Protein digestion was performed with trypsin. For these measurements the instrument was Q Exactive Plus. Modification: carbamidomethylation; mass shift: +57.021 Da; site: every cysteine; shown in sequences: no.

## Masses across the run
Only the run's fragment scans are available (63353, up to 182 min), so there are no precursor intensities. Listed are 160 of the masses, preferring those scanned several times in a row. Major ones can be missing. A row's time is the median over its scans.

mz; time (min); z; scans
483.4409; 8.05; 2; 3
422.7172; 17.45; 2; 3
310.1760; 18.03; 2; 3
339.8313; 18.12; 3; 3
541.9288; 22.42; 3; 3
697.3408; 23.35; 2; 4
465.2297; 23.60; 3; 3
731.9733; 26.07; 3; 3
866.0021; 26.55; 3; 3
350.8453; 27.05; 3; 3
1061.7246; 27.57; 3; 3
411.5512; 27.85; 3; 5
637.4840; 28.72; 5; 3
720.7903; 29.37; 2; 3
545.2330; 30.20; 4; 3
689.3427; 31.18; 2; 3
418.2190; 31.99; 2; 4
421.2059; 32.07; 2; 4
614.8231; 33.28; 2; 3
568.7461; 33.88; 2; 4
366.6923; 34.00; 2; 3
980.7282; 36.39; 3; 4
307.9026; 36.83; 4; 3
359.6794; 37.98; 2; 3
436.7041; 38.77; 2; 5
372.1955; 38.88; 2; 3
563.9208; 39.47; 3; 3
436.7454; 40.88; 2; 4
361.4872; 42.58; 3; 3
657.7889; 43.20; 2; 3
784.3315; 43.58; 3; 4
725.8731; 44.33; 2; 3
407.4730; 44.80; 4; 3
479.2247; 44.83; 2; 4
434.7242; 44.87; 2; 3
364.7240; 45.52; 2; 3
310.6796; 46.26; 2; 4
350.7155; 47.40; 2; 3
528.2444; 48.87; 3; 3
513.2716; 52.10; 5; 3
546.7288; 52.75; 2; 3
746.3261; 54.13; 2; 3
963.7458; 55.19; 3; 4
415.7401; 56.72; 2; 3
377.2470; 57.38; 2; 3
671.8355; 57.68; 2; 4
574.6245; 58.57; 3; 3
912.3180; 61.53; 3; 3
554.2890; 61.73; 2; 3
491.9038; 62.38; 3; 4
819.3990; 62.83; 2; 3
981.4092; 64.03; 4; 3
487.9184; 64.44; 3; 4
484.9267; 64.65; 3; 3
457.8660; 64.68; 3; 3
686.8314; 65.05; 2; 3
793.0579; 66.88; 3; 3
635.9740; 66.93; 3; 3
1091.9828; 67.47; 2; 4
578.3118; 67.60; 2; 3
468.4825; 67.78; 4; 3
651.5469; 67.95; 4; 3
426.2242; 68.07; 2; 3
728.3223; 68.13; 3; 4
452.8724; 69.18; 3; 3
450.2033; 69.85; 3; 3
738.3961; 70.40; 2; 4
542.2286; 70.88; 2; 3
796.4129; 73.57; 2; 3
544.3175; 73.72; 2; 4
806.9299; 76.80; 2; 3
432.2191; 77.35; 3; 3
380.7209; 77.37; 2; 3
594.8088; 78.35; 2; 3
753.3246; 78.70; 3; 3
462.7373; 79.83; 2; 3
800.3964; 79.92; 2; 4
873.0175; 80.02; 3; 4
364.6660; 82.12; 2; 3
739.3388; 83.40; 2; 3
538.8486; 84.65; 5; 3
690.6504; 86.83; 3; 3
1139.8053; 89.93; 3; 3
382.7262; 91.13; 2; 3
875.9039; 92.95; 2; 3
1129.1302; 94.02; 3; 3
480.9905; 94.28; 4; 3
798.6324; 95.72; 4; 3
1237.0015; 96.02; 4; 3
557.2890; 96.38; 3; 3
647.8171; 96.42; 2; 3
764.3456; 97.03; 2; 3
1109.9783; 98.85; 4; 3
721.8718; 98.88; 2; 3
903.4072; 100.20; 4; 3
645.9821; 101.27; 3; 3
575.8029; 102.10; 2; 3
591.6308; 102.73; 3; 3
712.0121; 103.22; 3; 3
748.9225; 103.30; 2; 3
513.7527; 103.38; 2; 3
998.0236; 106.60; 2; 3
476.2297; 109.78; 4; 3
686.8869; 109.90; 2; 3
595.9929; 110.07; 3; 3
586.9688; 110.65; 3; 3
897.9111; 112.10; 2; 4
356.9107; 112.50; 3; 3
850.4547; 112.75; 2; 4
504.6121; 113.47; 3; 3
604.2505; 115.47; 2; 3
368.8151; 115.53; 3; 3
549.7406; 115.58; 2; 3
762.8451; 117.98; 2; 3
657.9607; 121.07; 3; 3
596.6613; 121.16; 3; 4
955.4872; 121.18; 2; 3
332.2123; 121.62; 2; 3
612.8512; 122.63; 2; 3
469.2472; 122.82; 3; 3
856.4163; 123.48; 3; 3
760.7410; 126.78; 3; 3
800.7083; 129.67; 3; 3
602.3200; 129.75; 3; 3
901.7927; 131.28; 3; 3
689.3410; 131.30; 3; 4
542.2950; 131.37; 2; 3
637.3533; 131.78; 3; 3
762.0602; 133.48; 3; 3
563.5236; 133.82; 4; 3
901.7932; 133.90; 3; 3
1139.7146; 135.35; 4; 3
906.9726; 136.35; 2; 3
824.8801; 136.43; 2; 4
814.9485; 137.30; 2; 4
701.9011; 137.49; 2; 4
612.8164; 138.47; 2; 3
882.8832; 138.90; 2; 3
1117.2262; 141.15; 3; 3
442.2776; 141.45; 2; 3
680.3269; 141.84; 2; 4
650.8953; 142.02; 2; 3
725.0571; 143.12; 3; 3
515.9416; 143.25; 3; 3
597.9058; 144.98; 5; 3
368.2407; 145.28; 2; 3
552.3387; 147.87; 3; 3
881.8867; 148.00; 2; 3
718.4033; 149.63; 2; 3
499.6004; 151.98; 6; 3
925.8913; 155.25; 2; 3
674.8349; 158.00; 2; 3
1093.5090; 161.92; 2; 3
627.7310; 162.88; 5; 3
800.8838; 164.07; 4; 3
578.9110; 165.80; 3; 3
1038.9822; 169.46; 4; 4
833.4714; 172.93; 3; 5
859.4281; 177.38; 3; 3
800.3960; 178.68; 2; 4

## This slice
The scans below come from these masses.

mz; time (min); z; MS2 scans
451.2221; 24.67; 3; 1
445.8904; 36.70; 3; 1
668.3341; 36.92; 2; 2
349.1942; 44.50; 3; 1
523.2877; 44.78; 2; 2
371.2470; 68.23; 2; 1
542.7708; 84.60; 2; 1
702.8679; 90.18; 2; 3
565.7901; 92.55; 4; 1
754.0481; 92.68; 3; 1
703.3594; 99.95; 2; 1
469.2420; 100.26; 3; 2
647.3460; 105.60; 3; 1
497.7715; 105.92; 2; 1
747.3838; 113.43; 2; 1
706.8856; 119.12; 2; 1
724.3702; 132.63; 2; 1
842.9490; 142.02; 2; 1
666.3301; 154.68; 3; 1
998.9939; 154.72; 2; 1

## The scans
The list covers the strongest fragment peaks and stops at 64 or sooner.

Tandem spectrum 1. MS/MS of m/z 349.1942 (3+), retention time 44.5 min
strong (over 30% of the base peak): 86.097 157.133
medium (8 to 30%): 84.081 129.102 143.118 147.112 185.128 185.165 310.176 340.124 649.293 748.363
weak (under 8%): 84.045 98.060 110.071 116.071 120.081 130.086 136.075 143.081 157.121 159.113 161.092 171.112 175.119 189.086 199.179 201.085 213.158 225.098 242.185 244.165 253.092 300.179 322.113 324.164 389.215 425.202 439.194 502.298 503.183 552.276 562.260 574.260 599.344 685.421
Best candidate: ALIVSHDYK [99%]
Fragment ions:
m/z 86.097: imm(L/I)
m/z 157.133: a2
m/z 649.293: y5
m/z 185.165: internal IV-CO
m/z 340.124: internal SHD
m/z 129.102: y1-H2O
m/z 310.176: y2
m/z 748.363: y6
m/z 84.081: imm(K-NH3)
m/z 147.112: y1
m/z 185.128: b2
m/z 253.092: internal HD
m/z 439.194: internal VSHD
m/z 425.202: y3
m/z 225.098: internal SH
m/z 130.086: y1-NH3
m/z 110.071: imm(H)
m/z 503.183: internal SHDY
m/z 562.260: y4
m/z 136.075: imm(Y)
m/z 324.164: internal VSH
m/z 213.158: internal IV
m/z 322.113: internal SHD-H2O

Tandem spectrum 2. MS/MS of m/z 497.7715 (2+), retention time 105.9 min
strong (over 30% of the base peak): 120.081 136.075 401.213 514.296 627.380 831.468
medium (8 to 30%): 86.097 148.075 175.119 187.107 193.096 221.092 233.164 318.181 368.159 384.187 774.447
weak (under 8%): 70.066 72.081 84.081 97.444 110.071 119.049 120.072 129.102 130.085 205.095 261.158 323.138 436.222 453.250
Best candidate: YGFLLPER [99%]
Fragment ions:
m/z 136.075: imm(Y)
m/z 120.081: imm(F)
m/z 401.213: y3
m/z 514.296: y4
m/z 627.380: y5
m/z 831.468: y7
m/z 175.119: y1
m/z 221.092: b2
m/z 86.097: imm(L/I)
m/z 774.447: y6
m/z 368.159: b3
m/z 384.187: y3-NH3
m/z 233.164: internal FL-CO
m/z 318.181: internal GFL
m/z 193.096: a2
m/z 261.158: internal FL
m/z 70.066: imm(P)
m/z 205.095: internal GF

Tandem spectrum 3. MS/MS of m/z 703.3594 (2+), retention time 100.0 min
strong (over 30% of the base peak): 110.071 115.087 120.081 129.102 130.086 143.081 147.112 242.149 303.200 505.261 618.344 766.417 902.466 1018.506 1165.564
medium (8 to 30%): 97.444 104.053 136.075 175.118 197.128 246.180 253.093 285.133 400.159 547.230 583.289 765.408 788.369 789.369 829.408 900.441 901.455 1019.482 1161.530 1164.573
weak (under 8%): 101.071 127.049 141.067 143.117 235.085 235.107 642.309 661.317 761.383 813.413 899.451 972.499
Best candidate: AAVFN(deam)HFISDGVK [98%]
Fragment ions:
m/z 147.112: y1
m/z 129.102: y1-H2O
m/z 130.086: y1-NH3
m/z 110.071: imm(H)
m/z 303.200: y3
m/z 242.149: b3
m/z 143.081: b2
m/z 902.466: y8
m/z 120.081: imm(F)
m/z 505.261: y5
m/z 618.344: y6
m/z 115.087: a2
m/z 765.408: y7
m/z 253.093: internal N(deam)H
m/z 400.159: internal FN(deam)H
m/z 285.133: internal HF
m/z 901.455: b8
m/z 788.369: b7
m/z 246.180: y2
m/z 1164.573: y10
m/z 547.230: internal FN(deam)HF

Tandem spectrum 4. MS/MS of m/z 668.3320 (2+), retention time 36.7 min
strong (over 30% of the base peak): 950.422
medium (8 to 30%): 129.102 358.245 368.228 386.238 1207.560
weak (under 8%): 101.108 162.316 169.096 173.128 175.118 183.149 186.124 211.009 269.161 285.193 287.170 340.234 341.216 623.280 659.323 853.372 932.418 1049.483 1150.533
Best candidate: KGTVPTEMSTER [99%]
Fragment ions:
m/z 950.422: y8
m/z 1207.560: y11
m/z 386.238: b4
m/z 358.245: a4
m/z 368.228: b4-H2O
m/z 1049.483: y9
m/z 1150.533: y10
m/z 175.118: y1
m/z 186.124: b2
m/z 659.323: precursor-H2O 2+
m/z 853.372: y7
m/z 287.170: b3
m/z 623.280: y5
m/z 932.418: y8-H2O
m/z 269.161: b3-H2O
m/z 169.096: b2-NH3
m/z 101.108: a1

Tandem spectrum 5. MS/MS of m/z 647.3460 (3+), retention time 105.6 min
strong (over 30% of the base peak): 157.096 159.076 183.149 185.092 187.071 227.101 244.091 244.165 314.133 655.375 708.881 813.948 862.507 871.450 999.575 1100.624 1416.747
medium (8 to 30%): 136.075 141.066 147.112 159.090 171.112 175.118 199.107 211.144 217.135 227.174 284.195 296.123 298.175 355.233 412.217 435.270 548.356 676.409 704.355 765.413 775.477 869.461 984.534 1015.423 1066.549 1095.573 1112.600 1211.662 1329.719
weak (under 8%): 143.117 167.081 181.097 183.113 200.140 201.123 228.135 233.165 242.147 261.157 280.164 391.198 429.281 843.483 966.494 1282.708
Best candidate: SPEPISTQTHSVQILFR [99%]
Fragment ions:
m/z 185.092: b2
m/z 157.096: a2
m/z 813.948: y14 2+
m/z 862.507: y7
m/z 999.575: y8
m/z 1100.624: y9
m/z 183.149: internal PI-CO
m/z 708.881: y12 2+
m/z 227.101: internal PE
m/z 1416.747: y12
m/z 314.133: b3
m/z 296.123: b3-H2O
m/z 775.477: y6
m/z 199.107: internal PE-CO
m/z 211.144: internal PI
m/z 676.409: y5
m/z 175.118: y1
m/z 227.174: internal IL
m/z 1211.662: y10-NH3
m/z 548.356: y4
m/z 869.461: y15-H2O 2+
m/z 765.413: y13 2+
m/z 355.233: internal QIL
m/z 298.175: internal PIS
m/z 435.270: y3
m/z 1329.719: y11
m/z 233.165: internal LF-CO
m/z 261.157: internal LF
m/z 228.135: internal VQ
m/z 280.164: internal PIS-H2O
m/z 242.147: internal QI
m/z 167.081: b2-H2O
m/z 200.140: internal VQ-CO
m/z 183.113: internal IS-H2O
m/z 201.123: internal IS

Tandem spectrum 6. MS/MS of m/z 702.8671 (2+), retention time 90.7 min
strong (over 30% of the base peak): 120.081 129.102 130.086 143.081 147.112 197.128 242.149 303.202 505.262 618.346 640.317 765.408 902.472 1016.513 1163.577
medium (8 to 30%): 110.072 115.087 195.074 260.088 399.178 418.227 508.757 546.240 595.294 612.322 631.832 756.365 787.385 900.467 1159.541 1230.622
Compared with scan 3, the neutral mass is about 0.98 Da lighter. Shared peaks include scan 3's b2, b3, y1, y3, y5, y6, y7 and y8. Shifted by that mass: that scan's b7 to 787.385, b8 to 900.467, y10 to 1163.577.
Best candidate: AAVFNHFISDGVK [99%]
Fragment ions:
m/z 147.112: y1
m/z 303.202: y3
m/z 765.408: y7
m/z 1016.513: y9
m/z 242.149: b3
m/z 1163.577: y10
m/z 130.086: y1-NH3
m/z 618.346: y6
m/z 902.472: y8
m/z 129.102: y1-H2O
m/z 143.081: b2
m/z 505.262: y5
m/z 120.081: imm(F)
m/z 640.317: b6
m/z 787.385: b7
m/z 399.178: internal FNH
m/z 1159.541: b11
m/z 110.072: imm(H)
m/z 115.087: a2
m/z 612.322: a6
m/z 900.467: b8
m/z 418.227: y4
m/z 508.757: y9 2+
m/z 631.832: y11 2+
m/z 546.240: internal FNHF
m/z 260.088: internal SDG

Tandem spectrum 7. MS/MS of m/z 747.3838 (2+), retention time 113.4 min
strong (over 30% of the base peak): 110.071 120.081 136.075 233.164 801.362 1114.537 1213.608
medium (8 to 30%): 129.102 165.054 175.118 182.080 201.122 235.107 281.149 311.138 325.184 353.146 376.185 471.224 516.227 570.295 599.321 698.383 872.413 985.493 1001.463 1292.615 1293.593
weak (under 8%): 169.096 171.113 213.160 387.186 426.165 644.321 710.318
Best candidate: SGIEEKPMIEVVY [99%]
Fragment ions:
m/z 1114.537: b10
m/z 136.075: imm(Y)
m/z 1213.608: b11
m/z 872.413: b8
m/z 281.149: y2
m/z 985.493: b9
m/z 182.080: y1
m/z 570.295: internal PMIEV
m/z 516.227: b5
m/z 471.224: internal PMIE
m/z 644.321: b6
m/z 387.186: b4
m/z 171.113: internal GI

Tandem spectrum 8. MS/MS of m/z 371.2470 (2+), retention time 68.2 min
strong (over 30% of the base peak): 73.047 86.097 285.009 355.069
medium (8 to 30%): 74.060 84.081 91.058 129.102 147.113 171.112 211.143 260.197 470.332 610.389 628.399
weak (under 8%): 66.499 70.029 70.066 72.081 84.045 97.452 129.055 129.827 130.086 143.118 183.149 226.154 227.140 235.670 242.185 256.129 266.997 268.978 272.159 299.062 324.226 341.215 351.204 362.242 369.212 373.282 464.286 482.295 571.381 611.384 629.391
Best candidate: LGTPLLK [99%]
Fragment ions:
m/z 86.097: imm(L/I)
m/z 470.332: y4
m/z 628.399: y6
m/z 610.389: y6-H2O
m/z 260.197: y2
m/z 147.113: y1
m/z 171.112: b2
m/z 129.102: y1-H2O
m/z 211.143: internal PL
m/z 84.081: imm(K-NH3)
m/z 74.060: imm(T)
m/z 571.381: y5
m/z 464.286: b5-H2O
m/z 130.086: y1-NH3
m/z 324.226: internal PLL
m/z 70.066: imm(P)
m/z 143.118: a2
m/z 369.212: b4
m/z 183.149: internal PL-CO
m/z 373.282: y3
m/z 482.295: b5
m/z 235.670: y4 2+
m/z 362.242: precursor-H2O 2+
m/z 351.204: b4-H2O
m/z 272.159: b3
m/z 341.215: a4
m/z 256.129: internal GTP
m/z 242.185: y2-H2O

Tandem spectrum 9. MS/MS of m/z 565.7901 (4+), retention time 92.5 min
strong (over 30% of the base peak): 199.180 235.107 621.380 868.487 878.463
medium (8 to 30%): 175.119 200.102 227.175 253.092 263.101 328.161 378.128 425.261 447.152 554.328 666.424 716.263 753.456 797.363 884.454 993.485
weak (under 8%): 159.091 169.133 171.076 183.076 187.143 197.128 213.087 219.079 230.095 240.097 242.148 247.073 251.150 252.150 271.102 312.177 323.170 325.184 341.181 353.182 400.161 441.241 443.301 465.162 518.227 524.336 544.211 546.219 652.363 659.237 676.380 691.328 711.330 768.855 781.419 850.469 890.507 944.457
Best candidate: LLAQQLGDGSFHDPCPVIHR [99%]
Fragment ions:
m/z 878.463: y7
m/z 235.107: internal SF
m/z 621.380: y5
m/z 199.180: a2
m/z 175.119: y1
m/z 425.261: y3
m/z 227.175: b2
m/z 200.102: internal AQ
m/z 993.485: y8
m/z 328.161: internal AQQ
m/z 554.328: b5
m/z 797.363: y14 2+
m/z 253.092: internal HD
m/z 312.177: y2
m/z 242.148: internal QL
m/z 781.419: y6
m/z 711.330: y12 2+
m/z 768.855: y13 2+
m/z 169.133: internal PV-CO
m/z 441.241: internal LAQQ
m/z 197.128: internal PV
m/z 524.336: y4
m/z 400.161: internal FHD
m/z 213.087: internal DP
m/z 251.150: internal IH

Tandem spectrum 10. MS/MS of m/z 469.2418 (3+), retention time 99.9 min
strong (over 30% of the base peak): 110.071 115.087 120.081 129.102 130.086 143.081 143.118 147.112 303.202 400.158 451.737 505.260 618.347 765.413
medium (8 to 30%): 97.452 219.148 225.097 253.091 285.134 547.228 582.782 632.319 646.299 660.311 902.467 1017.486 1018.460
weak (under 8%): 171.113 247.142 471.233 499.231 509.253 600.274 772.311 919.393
The same neutral mass as scan 3, in a different charge state and at about the same time. Recurring here: that scan's b2, y1, y3, y5, y6, y7 and y8.
Best candidate: AAVFN(deam)HFISDGVK [99%]
Fragment ions:
m/z 115.087: a2
m/z 147.112: y1
m/z 765.413: y7
m/z 303.202: y3
m/z 110.071: imm(H)
m/z 143.081: b2
m/z 130.086: y1-NH3
m/z 120.081: imm(F)
m/z 505.260: y5
m/z 129.102: y1-H2O
m/z 618.347: y6
m/z 143.118: internal AV-CO
m/z 451.737: y8 2+
m/z 400.158: internal FN(deam)H
m/z 253.091: internal N(deam)H
m/z 219.148: internal VF-CO
m/z 902.467: y8
m/z 632.319: y11 2+
m/z 582.782: y10 2+
m/z 547.228: internal FN(deam)HF
m/z 1017.486: y9
m/z 285.134: internal HF
m/z 225.097: internal N(deam)H-CO
m/z 509.253: y9 2+
m/z 499.231: internal VFN(deam)H
m/z 171.113: internal AV
m/z 247.142: internal VF

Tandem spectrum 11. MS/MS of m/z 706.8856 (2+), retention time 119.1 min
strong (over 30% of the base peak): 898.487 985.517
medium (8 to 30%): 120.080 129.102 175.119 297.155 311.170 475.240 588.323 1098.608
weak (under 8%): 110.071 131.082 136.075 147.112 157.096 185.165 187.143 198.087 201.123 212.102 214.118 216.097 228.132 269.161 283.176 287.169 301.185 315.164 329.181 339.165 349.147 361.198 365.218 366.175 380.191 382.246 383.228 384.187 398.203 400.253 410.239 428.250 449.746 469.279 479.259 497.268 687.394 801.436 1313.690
Best candidate: VGGTLSPNVLNWR [99%]
Fragment ions:
m/z 898.487: y7
m/z 985.517: y8
m/z 1098.608: y9
m/z 588.323: y4
m/z 297.155: b4-H2O
m/z 175.119: y1
m/z 475.240: y3
m/z 311.170: internal PNV
m/z 129.102: a2
m/z 329.181: internal GGTL
m/z 216.097: internal GGT
m/z 157.096: b2
m/z 398.203: internal SPNV
m/z 315.164: b4
m/z 214.118: b3
m/z 201.123: internal LS
m/z 361.198: y2
m/z 1313.690: y12
m/z 400.253: a5
m/z 212.102: internal PN
m/z 687.394: y5
m/z 497.268: b6-H2O
m/z 449.746: y7 2+
m/z 801.436: y6
m/z 198.087: internal GGT-H2O
m/z 410.239: b5-H2O
m/z 428.250: b5
m/z 287.169: a4
m/z 228.132: internal LN

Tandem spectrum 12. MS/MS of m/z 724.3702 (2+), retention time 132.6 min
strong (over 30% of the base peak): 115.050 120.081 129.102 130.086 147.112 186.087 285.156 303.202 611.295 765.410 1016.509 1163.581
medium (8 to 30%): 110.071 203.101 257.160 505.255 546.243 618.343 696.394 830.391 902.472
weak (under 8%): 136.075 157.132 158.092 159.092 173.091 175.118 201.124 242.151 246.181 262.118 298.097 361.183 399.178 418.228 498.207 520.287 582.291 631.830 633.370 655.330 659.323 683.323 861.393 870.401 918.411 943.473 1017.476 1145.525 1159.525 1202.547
Against scan 6, this peptide measures about 43.01 Da heavier. The peaks in common include that scan's y4, y5, y6, y7, y8, y9, y10 and y11 2+. Shifted by that mass: scan 6's b2 to 186.087, b3 to 285.156, b6 to 683.323, b7 to 830.391, b8 to 943.473.
Best candidate: (carb)-AAVFNHFISDGVK [85%]
Fragment ions:
m/z 186.087: b2
m/z 147.112: y1
m/z 1163.581: y10
m/z 285.156: b3
m/z 120.081: imm(F)
m/z 765.410: y7
m/z 115.050: b1
m/z 1016.509: y9
m/z 303.202: y3
m/z 130.086: y1-NH3
m/z 129.102: y1-H2O
m/z 257.160: a3
m/z 902.472: y8
m/z 618.343: y6
m/z 505.255: y5
m/z 110.071: imm(H)
m/z 830.391: b7
m/z 546.243: internal FNHF
m/z 943.473: b8
m/z 399.178: internal FNH
m/z 361.183: internal VFN
m/z 631.830: y11 2+
m/z 1202.547: b11
m/z 683.323: b6
m/z 246.181: y2
m/z 1145.525: b10
m/z 201.124: internal IS
m/z 262.118: internal FN
m/z 418.228: y4
m/z 582.291: y10 2+
m/z 655.330: a6
m/z 158.092: a2

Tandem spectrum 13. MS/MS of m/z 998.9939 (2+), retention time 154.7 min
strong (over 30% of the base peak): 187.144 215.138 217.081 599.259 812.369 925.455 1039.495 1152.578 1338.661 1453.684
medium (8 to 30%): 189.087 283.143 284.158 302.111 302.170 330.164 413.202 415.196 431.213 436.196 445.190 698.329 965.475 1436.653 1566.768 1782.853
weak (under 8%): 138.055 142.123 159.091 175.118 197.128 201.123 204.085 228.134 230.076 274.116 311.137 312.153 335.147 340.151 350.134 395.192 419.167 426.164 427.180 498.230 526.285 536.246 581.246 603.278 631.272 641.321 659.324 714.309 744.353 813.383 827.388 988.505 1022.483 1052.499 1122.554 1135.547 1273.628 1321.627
Best candidate: TISEIDWLNLNVYTCR [99%]
Fragment ions:
m/z 1039.495: y8
m/z 1453.684: y11
m/z 1152.578: y9
m/z 187.144: a2
m/z 1338.661: y10
m/z 812.369: y6
m/z 599.259: y4
m/z 215.138: b2
m/z 925.455: y7
m/z 217.081: internal SE
m/z 413.202: b4-H2O
m/z 1782.853: y14
m/z 1566.768: y12
m/z 436.196: y3
m/z 431.213: b4
m/z 698.329: y5
m/z 445.190: internal SEID
m/z 330.164: internal ISE
m/z 284.158: b3-H2O
m/z 302.170: b3
m/z 189.087: internal SE-CO
m/z 415.196: internal IDW
m/z 302.111: internal DW
m/z 1436.653: y11-NH3
m/z 312.153: internal ISE-H2O
m/z 526.285: b5-H2O
m/z 175.118: y1
m/z 335.147: y2
m/z 659.324: b6
m/z 159.091: imm(W)
m/z 201.123: internal IS
m/z 1135.547: y9-NH3
m/z 419.167: y3-NH3
m/z 827.388: b7-H2O
m/z 1321.627: y10-NH3
m/z 197.128: b2-H2O
m/z 228.134: internal LN
m/z 274.116: internal DW-CO
m/z 581.246: y4-H2O

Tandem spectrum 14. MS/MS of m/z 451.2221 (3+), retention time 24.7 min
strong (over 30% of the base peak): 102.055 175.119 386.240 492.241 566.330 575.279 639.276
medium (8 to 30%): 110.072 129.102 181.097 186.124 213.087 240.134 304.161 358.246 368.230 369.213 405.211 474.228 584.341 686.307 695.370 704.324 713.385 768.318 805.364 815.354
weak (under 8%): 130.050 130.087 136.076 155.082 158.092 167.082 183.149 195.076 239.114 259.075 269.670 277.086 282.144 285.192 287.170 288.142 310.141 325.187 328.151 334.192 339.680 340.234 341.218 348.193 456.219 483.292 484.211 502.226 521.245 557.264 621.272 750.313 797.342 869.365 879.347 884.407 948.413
Relative to scan 4, the neutral mass is about 16.00 Da heavier. Shared peaks include scan 4's b2, b3, b4 and y1. Shifted by that mass: that scan's y5 to 639.276, y7 to 869.365.
Best candidate: KGTVPTEM(ox)STER [99%]
Fragment ions:
m/z 492.241: y4
m/z 386.240: b4
m/z 575.279: y5-CH4SO
m/z 639.276: y5
m/z 102.055: imm(E)
m/z 566.330: b6-H2O
m/z 175.119: y1
m/z 405.211: y3
m/z 704.324: y6-CH4SO
m/z 368.230: b4-H2O
m/z 713.385: b7
m/z 304.161: y2
m/z 584.341: b6
m/z 474.228: b9 2+
m/z 358.246: a4
m/z 768.318: y6
m/z 369.213: b4-NH3
m/z 805.364: y7-CH4SO
m/z 695.370: b7-H2O
m/z 186.124: b2
m/z 750.313: y6-H2O
m/z 259.075: internal EM(ox)-H2O
m/z 348.193: b7-H2O 2+
m/z 328.151: internal PTE
m/z 287.170: b3
m/z 158.092: y1-NH3
m/z 948.413: y8-H2O
m/z 277.086: internal EM(ox)
m/z 483.292: b5
m/z 869.365: y7
m/z 310.141: internal PTE-H2O

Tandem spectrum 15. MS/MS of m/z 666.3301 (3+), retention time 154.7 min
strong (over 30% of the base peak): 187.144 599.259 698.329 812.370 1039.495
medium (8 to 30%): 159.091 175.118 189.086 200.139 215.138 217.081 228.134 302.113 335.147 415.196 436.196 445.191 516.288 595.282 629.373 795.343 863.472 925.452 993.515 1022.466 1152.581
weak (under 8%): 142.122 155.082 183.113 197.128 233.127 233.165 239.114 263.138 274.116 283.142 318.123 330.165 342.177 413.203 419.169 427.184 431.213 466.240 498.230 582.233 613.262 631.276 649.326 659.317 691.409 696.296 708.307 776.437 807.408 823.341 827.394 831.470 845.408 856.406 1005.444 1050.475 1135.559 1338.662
Same neutral mass as scan 13, in a different charge state and at about the same time. The peaks in common include that scan's y3, y4, y5, y6, y7, y8, y9 and y10.
Best candidate: TISEIDWLNLNVYTCR [99%]
Fragment ions:
m/z 187.144: a2
m/z 599.259: y4
m/z 812.370: y6
m/z 698.329: y5
m/z 1039.495: y8
m/z 215.138: b2
m/z 217.081: internal SE
m/z 159.091: imm(W)
m/z 436.196: y3
m/z 925.452: y7
m/z 228.134: internal LN
m/z 175.118: y1
m/z 1022.466: y8-NH3
m/z 302.113: internal DW
m/z 445.191: internal SEID
m/z 415.196: internal IDW
m/z 795.343: y6-NH3
m/z 1152.581: y9
m/z 335.147: y2
m/z 189.086: internal SE-CO
m/z 200.139: internal LN-CO
m/z 342.177: internal NLN
m/z 1135.559: y9-NH3
m/z 413.203: b4-H2O
m/z 263.138: internal VY
m/z 318.123: y2-NH3
m/z 845.408: b7
m/z 431.213: b4
m/z 582.233: y4-NH3
m/z 274.116: internal DW-CO
m/z 827.394: b7-H2O
m/z 1338.662: y10
m/z 419.169: y3-NH3
m/z 197.128: b2-H2O
m/z 330.165: internal ISE
m/z 659.317: b6

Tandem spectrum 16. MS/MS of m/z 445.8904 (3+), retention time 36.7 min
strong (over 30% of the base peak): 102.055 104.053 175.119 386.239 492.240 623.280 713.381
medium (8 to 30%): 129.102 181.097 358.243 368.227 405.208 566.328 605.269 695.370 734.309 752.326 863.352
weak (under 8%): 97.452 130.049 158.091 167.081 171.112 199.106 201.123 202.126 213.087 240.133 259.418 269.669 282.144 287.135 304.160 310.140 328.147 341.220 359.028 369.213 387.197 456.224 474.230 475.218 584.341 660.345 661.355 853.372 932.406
Same neutral mass as scan 4, at another charge and at about the same time. Shared peaks include scan 4's b4, y1, y5 and y7.
Best candidate: KGTVPTEMSTER [99%]
Fragment ions:
m/z 492.240: y4
m/z 623.280: y5
m/z 386.239: b4
m/z 104.053: imm(M)
m/z 713.381: b7
m/z 175.119: y1
m/z 102.055: imm(E)
m/z 566.328: b6-H2O
m/z 405.208: y3
m/z 752.326: y6
m/z 368.227: b4-H2O
m/z 734.309: y6-H2O
m/z 695.370: b7-H2O
m/z 181.097: internal PT-H2O
m/z 358.243: a4
m/z 605.269: y5-H2O
m/z 853.372: y7
m/z 584.341: b6
m/z 304.160: y2
m/z 475.218: y4-NH3
m/z 932.406: y8-H2O
m/z 287.135: y2-NH3
m/z 369.213: b4-NH3
m/z 474.230: y4-H2O
m/z 201.123: internal TV
m/z 171.112: internal PT-CO
m/z 387.197: y3-H2O
m/z 199.106: internal PT
m/z 158.091: y1-NH3

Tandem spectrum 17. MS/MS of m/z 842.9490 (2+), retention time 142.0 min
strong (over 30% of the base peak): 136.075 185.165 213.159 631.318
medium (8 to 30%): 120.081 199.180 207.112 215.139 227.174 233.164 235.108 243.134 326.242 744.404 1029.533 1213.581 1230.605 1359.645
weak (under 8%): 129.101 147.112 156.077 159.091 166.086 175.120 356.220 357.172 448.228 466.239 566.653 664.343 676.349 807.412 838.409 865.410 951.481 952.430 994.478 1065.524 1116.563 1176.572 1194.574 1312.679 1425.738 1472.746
Best candidate: VLLENSGLDIHQSLF [99%]
Fragment ions:
m/z 213.159: b2
m/z 185.165: a2
m/z 631.318: y5
m/z 120.081: imm(F)
m/z 243.134: internal LE
m/z 1213.581: y11-NH3
m/z 1230.605: y11
m/z 744.404: y6
m/z 326.242: b3
m/z 215.139: internal LE-CO
m/z 199.180: internal LL-CO
m/z 1359.645: y12
m/z 227.174: internal LL
m/z 1029.533: y9
m/z 1472.746: y13
m/z 1116.563: y10
m/z 166.086: y1
m/z 466.239: internal IHQS
m/z 356.220: internal LLE

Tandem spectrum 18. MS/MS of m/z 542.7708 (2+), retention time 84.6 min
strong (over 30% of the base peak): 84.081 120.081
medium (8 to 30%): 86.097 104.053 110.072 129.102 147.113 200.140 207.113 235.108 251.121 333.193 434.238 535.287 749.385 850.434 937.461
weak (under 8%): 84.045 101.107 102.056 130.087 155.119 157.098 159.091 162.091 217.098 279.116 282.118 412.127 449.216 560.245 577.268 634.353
Best candidate: FSTDVTTWK [99%]
Fragment ions:
m/z 120.081: imm(F)
m/z 84.081: imm(K-NH3)
m/z 207.113: a2
m/z 850.434: y7
m/z 937.461: y8
m/z 147.113: y1
m/z 333.193: y2
m/z 535.287: y4
m/z 235.108: b2
m/z 749.385: y6
m/z 129.102: y1-H2O
m/z 434.238: y3
m/z 634.353: y5
m/z 130.087: y1-NH3
m/z 159.091: imm(W)
m/z 217.098: b2-H2O
m/z 101.107: imm(K)

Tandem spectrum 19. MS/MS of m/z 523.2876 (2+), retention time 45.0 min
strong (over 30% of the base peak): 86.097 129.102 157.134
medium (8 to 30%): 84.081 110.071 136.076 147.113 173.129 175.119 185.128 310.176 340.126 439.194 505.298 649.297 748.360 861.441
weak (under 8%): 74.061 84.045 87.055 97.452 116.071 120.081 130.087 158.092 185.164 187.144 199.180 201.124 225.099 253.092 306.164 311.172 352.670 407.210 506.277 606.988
The same neutral mass as scan 1, at another charge. Shared peaks include scan 1's b2, y1, y2, y5 and y6.
Best candidate: ALIVSHDYK [99%]
Fragment ions:
m/z 86.097: imm(L/I)
m/z 157.134: a2
m/z 129.102: y1-H2O
m/z 185.128: b2
m/z 748.360: y6
m/z 861.441: y7
m/z 649.297: y5
m/z 84.081: imm(K-NH3)
m/z 147.113: y1
m/z 310.176: y2
m/z 110.071: imm(H)
m/z 439.194: internal VSHD
m/z 136.076: imm(Y)
m/z 340.126: internal SHD
m/z 225.099: internal SH
m/z 253.092: internal HD
m/z 130.087: y1-NH3

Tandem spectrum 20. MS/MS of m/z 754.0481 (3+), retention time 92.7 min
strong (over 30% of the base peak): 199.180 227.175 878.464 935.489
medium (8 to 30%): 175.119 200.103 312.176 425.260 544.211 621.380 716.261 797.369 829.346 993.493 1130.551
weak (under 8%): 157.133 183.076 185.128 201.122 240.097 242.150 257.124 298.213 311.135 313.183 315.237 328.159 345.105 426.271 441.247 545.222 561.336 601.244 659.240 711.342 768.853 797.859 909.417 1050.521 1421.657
Same neutral mass as scan 9, in a different charge state and at about the same time. The peaks in common include that scan's y2, y3, y5, y7, y8, y12 2+, y13 2+ and y14 2+.
Best candidate: LLAQQLGDGSFHDPCPVIHR [99%]
Fragment ions:
m/z 878.464: y7
m/z 199.180: a2
m/z 227.175: b2
m/z 993.493: y8
m/z 175.119: y1
m/z 621.380: y5
m/z 200.103: internal AQ
m/z 797.369: y14 2+
m/z 312.176: y2
m/z 1130.551: y9
m/z 425.260: y3
m/z 328.159: internal AQQ
m/z 185.128: internal LA
m/z 257.124: internal QQ
m/z 768.853: y13 2+
m/z 711.342: y12 2+
m/z 426.271: b4
m/z 909.417: y16-NH3 2+
m/z 157.133: internal LA-CO
m/z 1421.657: y12
m/z 298.213: b3
m/z 441.247: internal LAQQ
m/z 242.150: internal QL

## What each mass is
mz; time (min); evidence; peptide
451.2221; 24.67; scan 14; KGTVPTEM(ox)STER
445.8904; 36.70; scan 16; KGTVPTEMSTER
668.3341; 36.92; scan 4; KGTVPTEMSTER
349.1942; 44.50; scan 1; ALIVSHDYK
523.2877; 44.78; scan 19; ALIVSHDYK
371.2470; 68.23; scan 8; LGTPLLK
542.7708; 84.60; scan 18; FSTDVTTWK
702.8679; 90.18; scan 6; AAVFNHFISDGVK
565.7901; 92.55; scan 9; LLAQQLGDGSFHDPCPVIHR
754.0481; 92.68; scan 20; LLAQQLGDGSFHDPCPVIHR
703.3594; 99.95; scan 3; AAVFN(deam)HFISDGVK
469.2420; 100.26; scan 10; AAVFN(deam)HFISDGVK
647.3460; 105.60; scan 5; SPEPISTQTHSVQILFR
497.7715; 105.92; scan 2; YGFLLPER
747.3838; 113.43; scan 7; SGIEEKPMIEVVY
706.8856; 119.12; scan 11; VGGTLSPNVLNWR
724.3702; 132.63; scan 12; (carb)-AAVFNHFISDGVK
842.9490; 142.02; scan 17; VLLENSGLDIHQSLF
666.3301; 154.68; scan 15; TISEIDWLNLNVYTCR
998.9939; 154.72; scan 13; TISEIDWLNLNVYTCR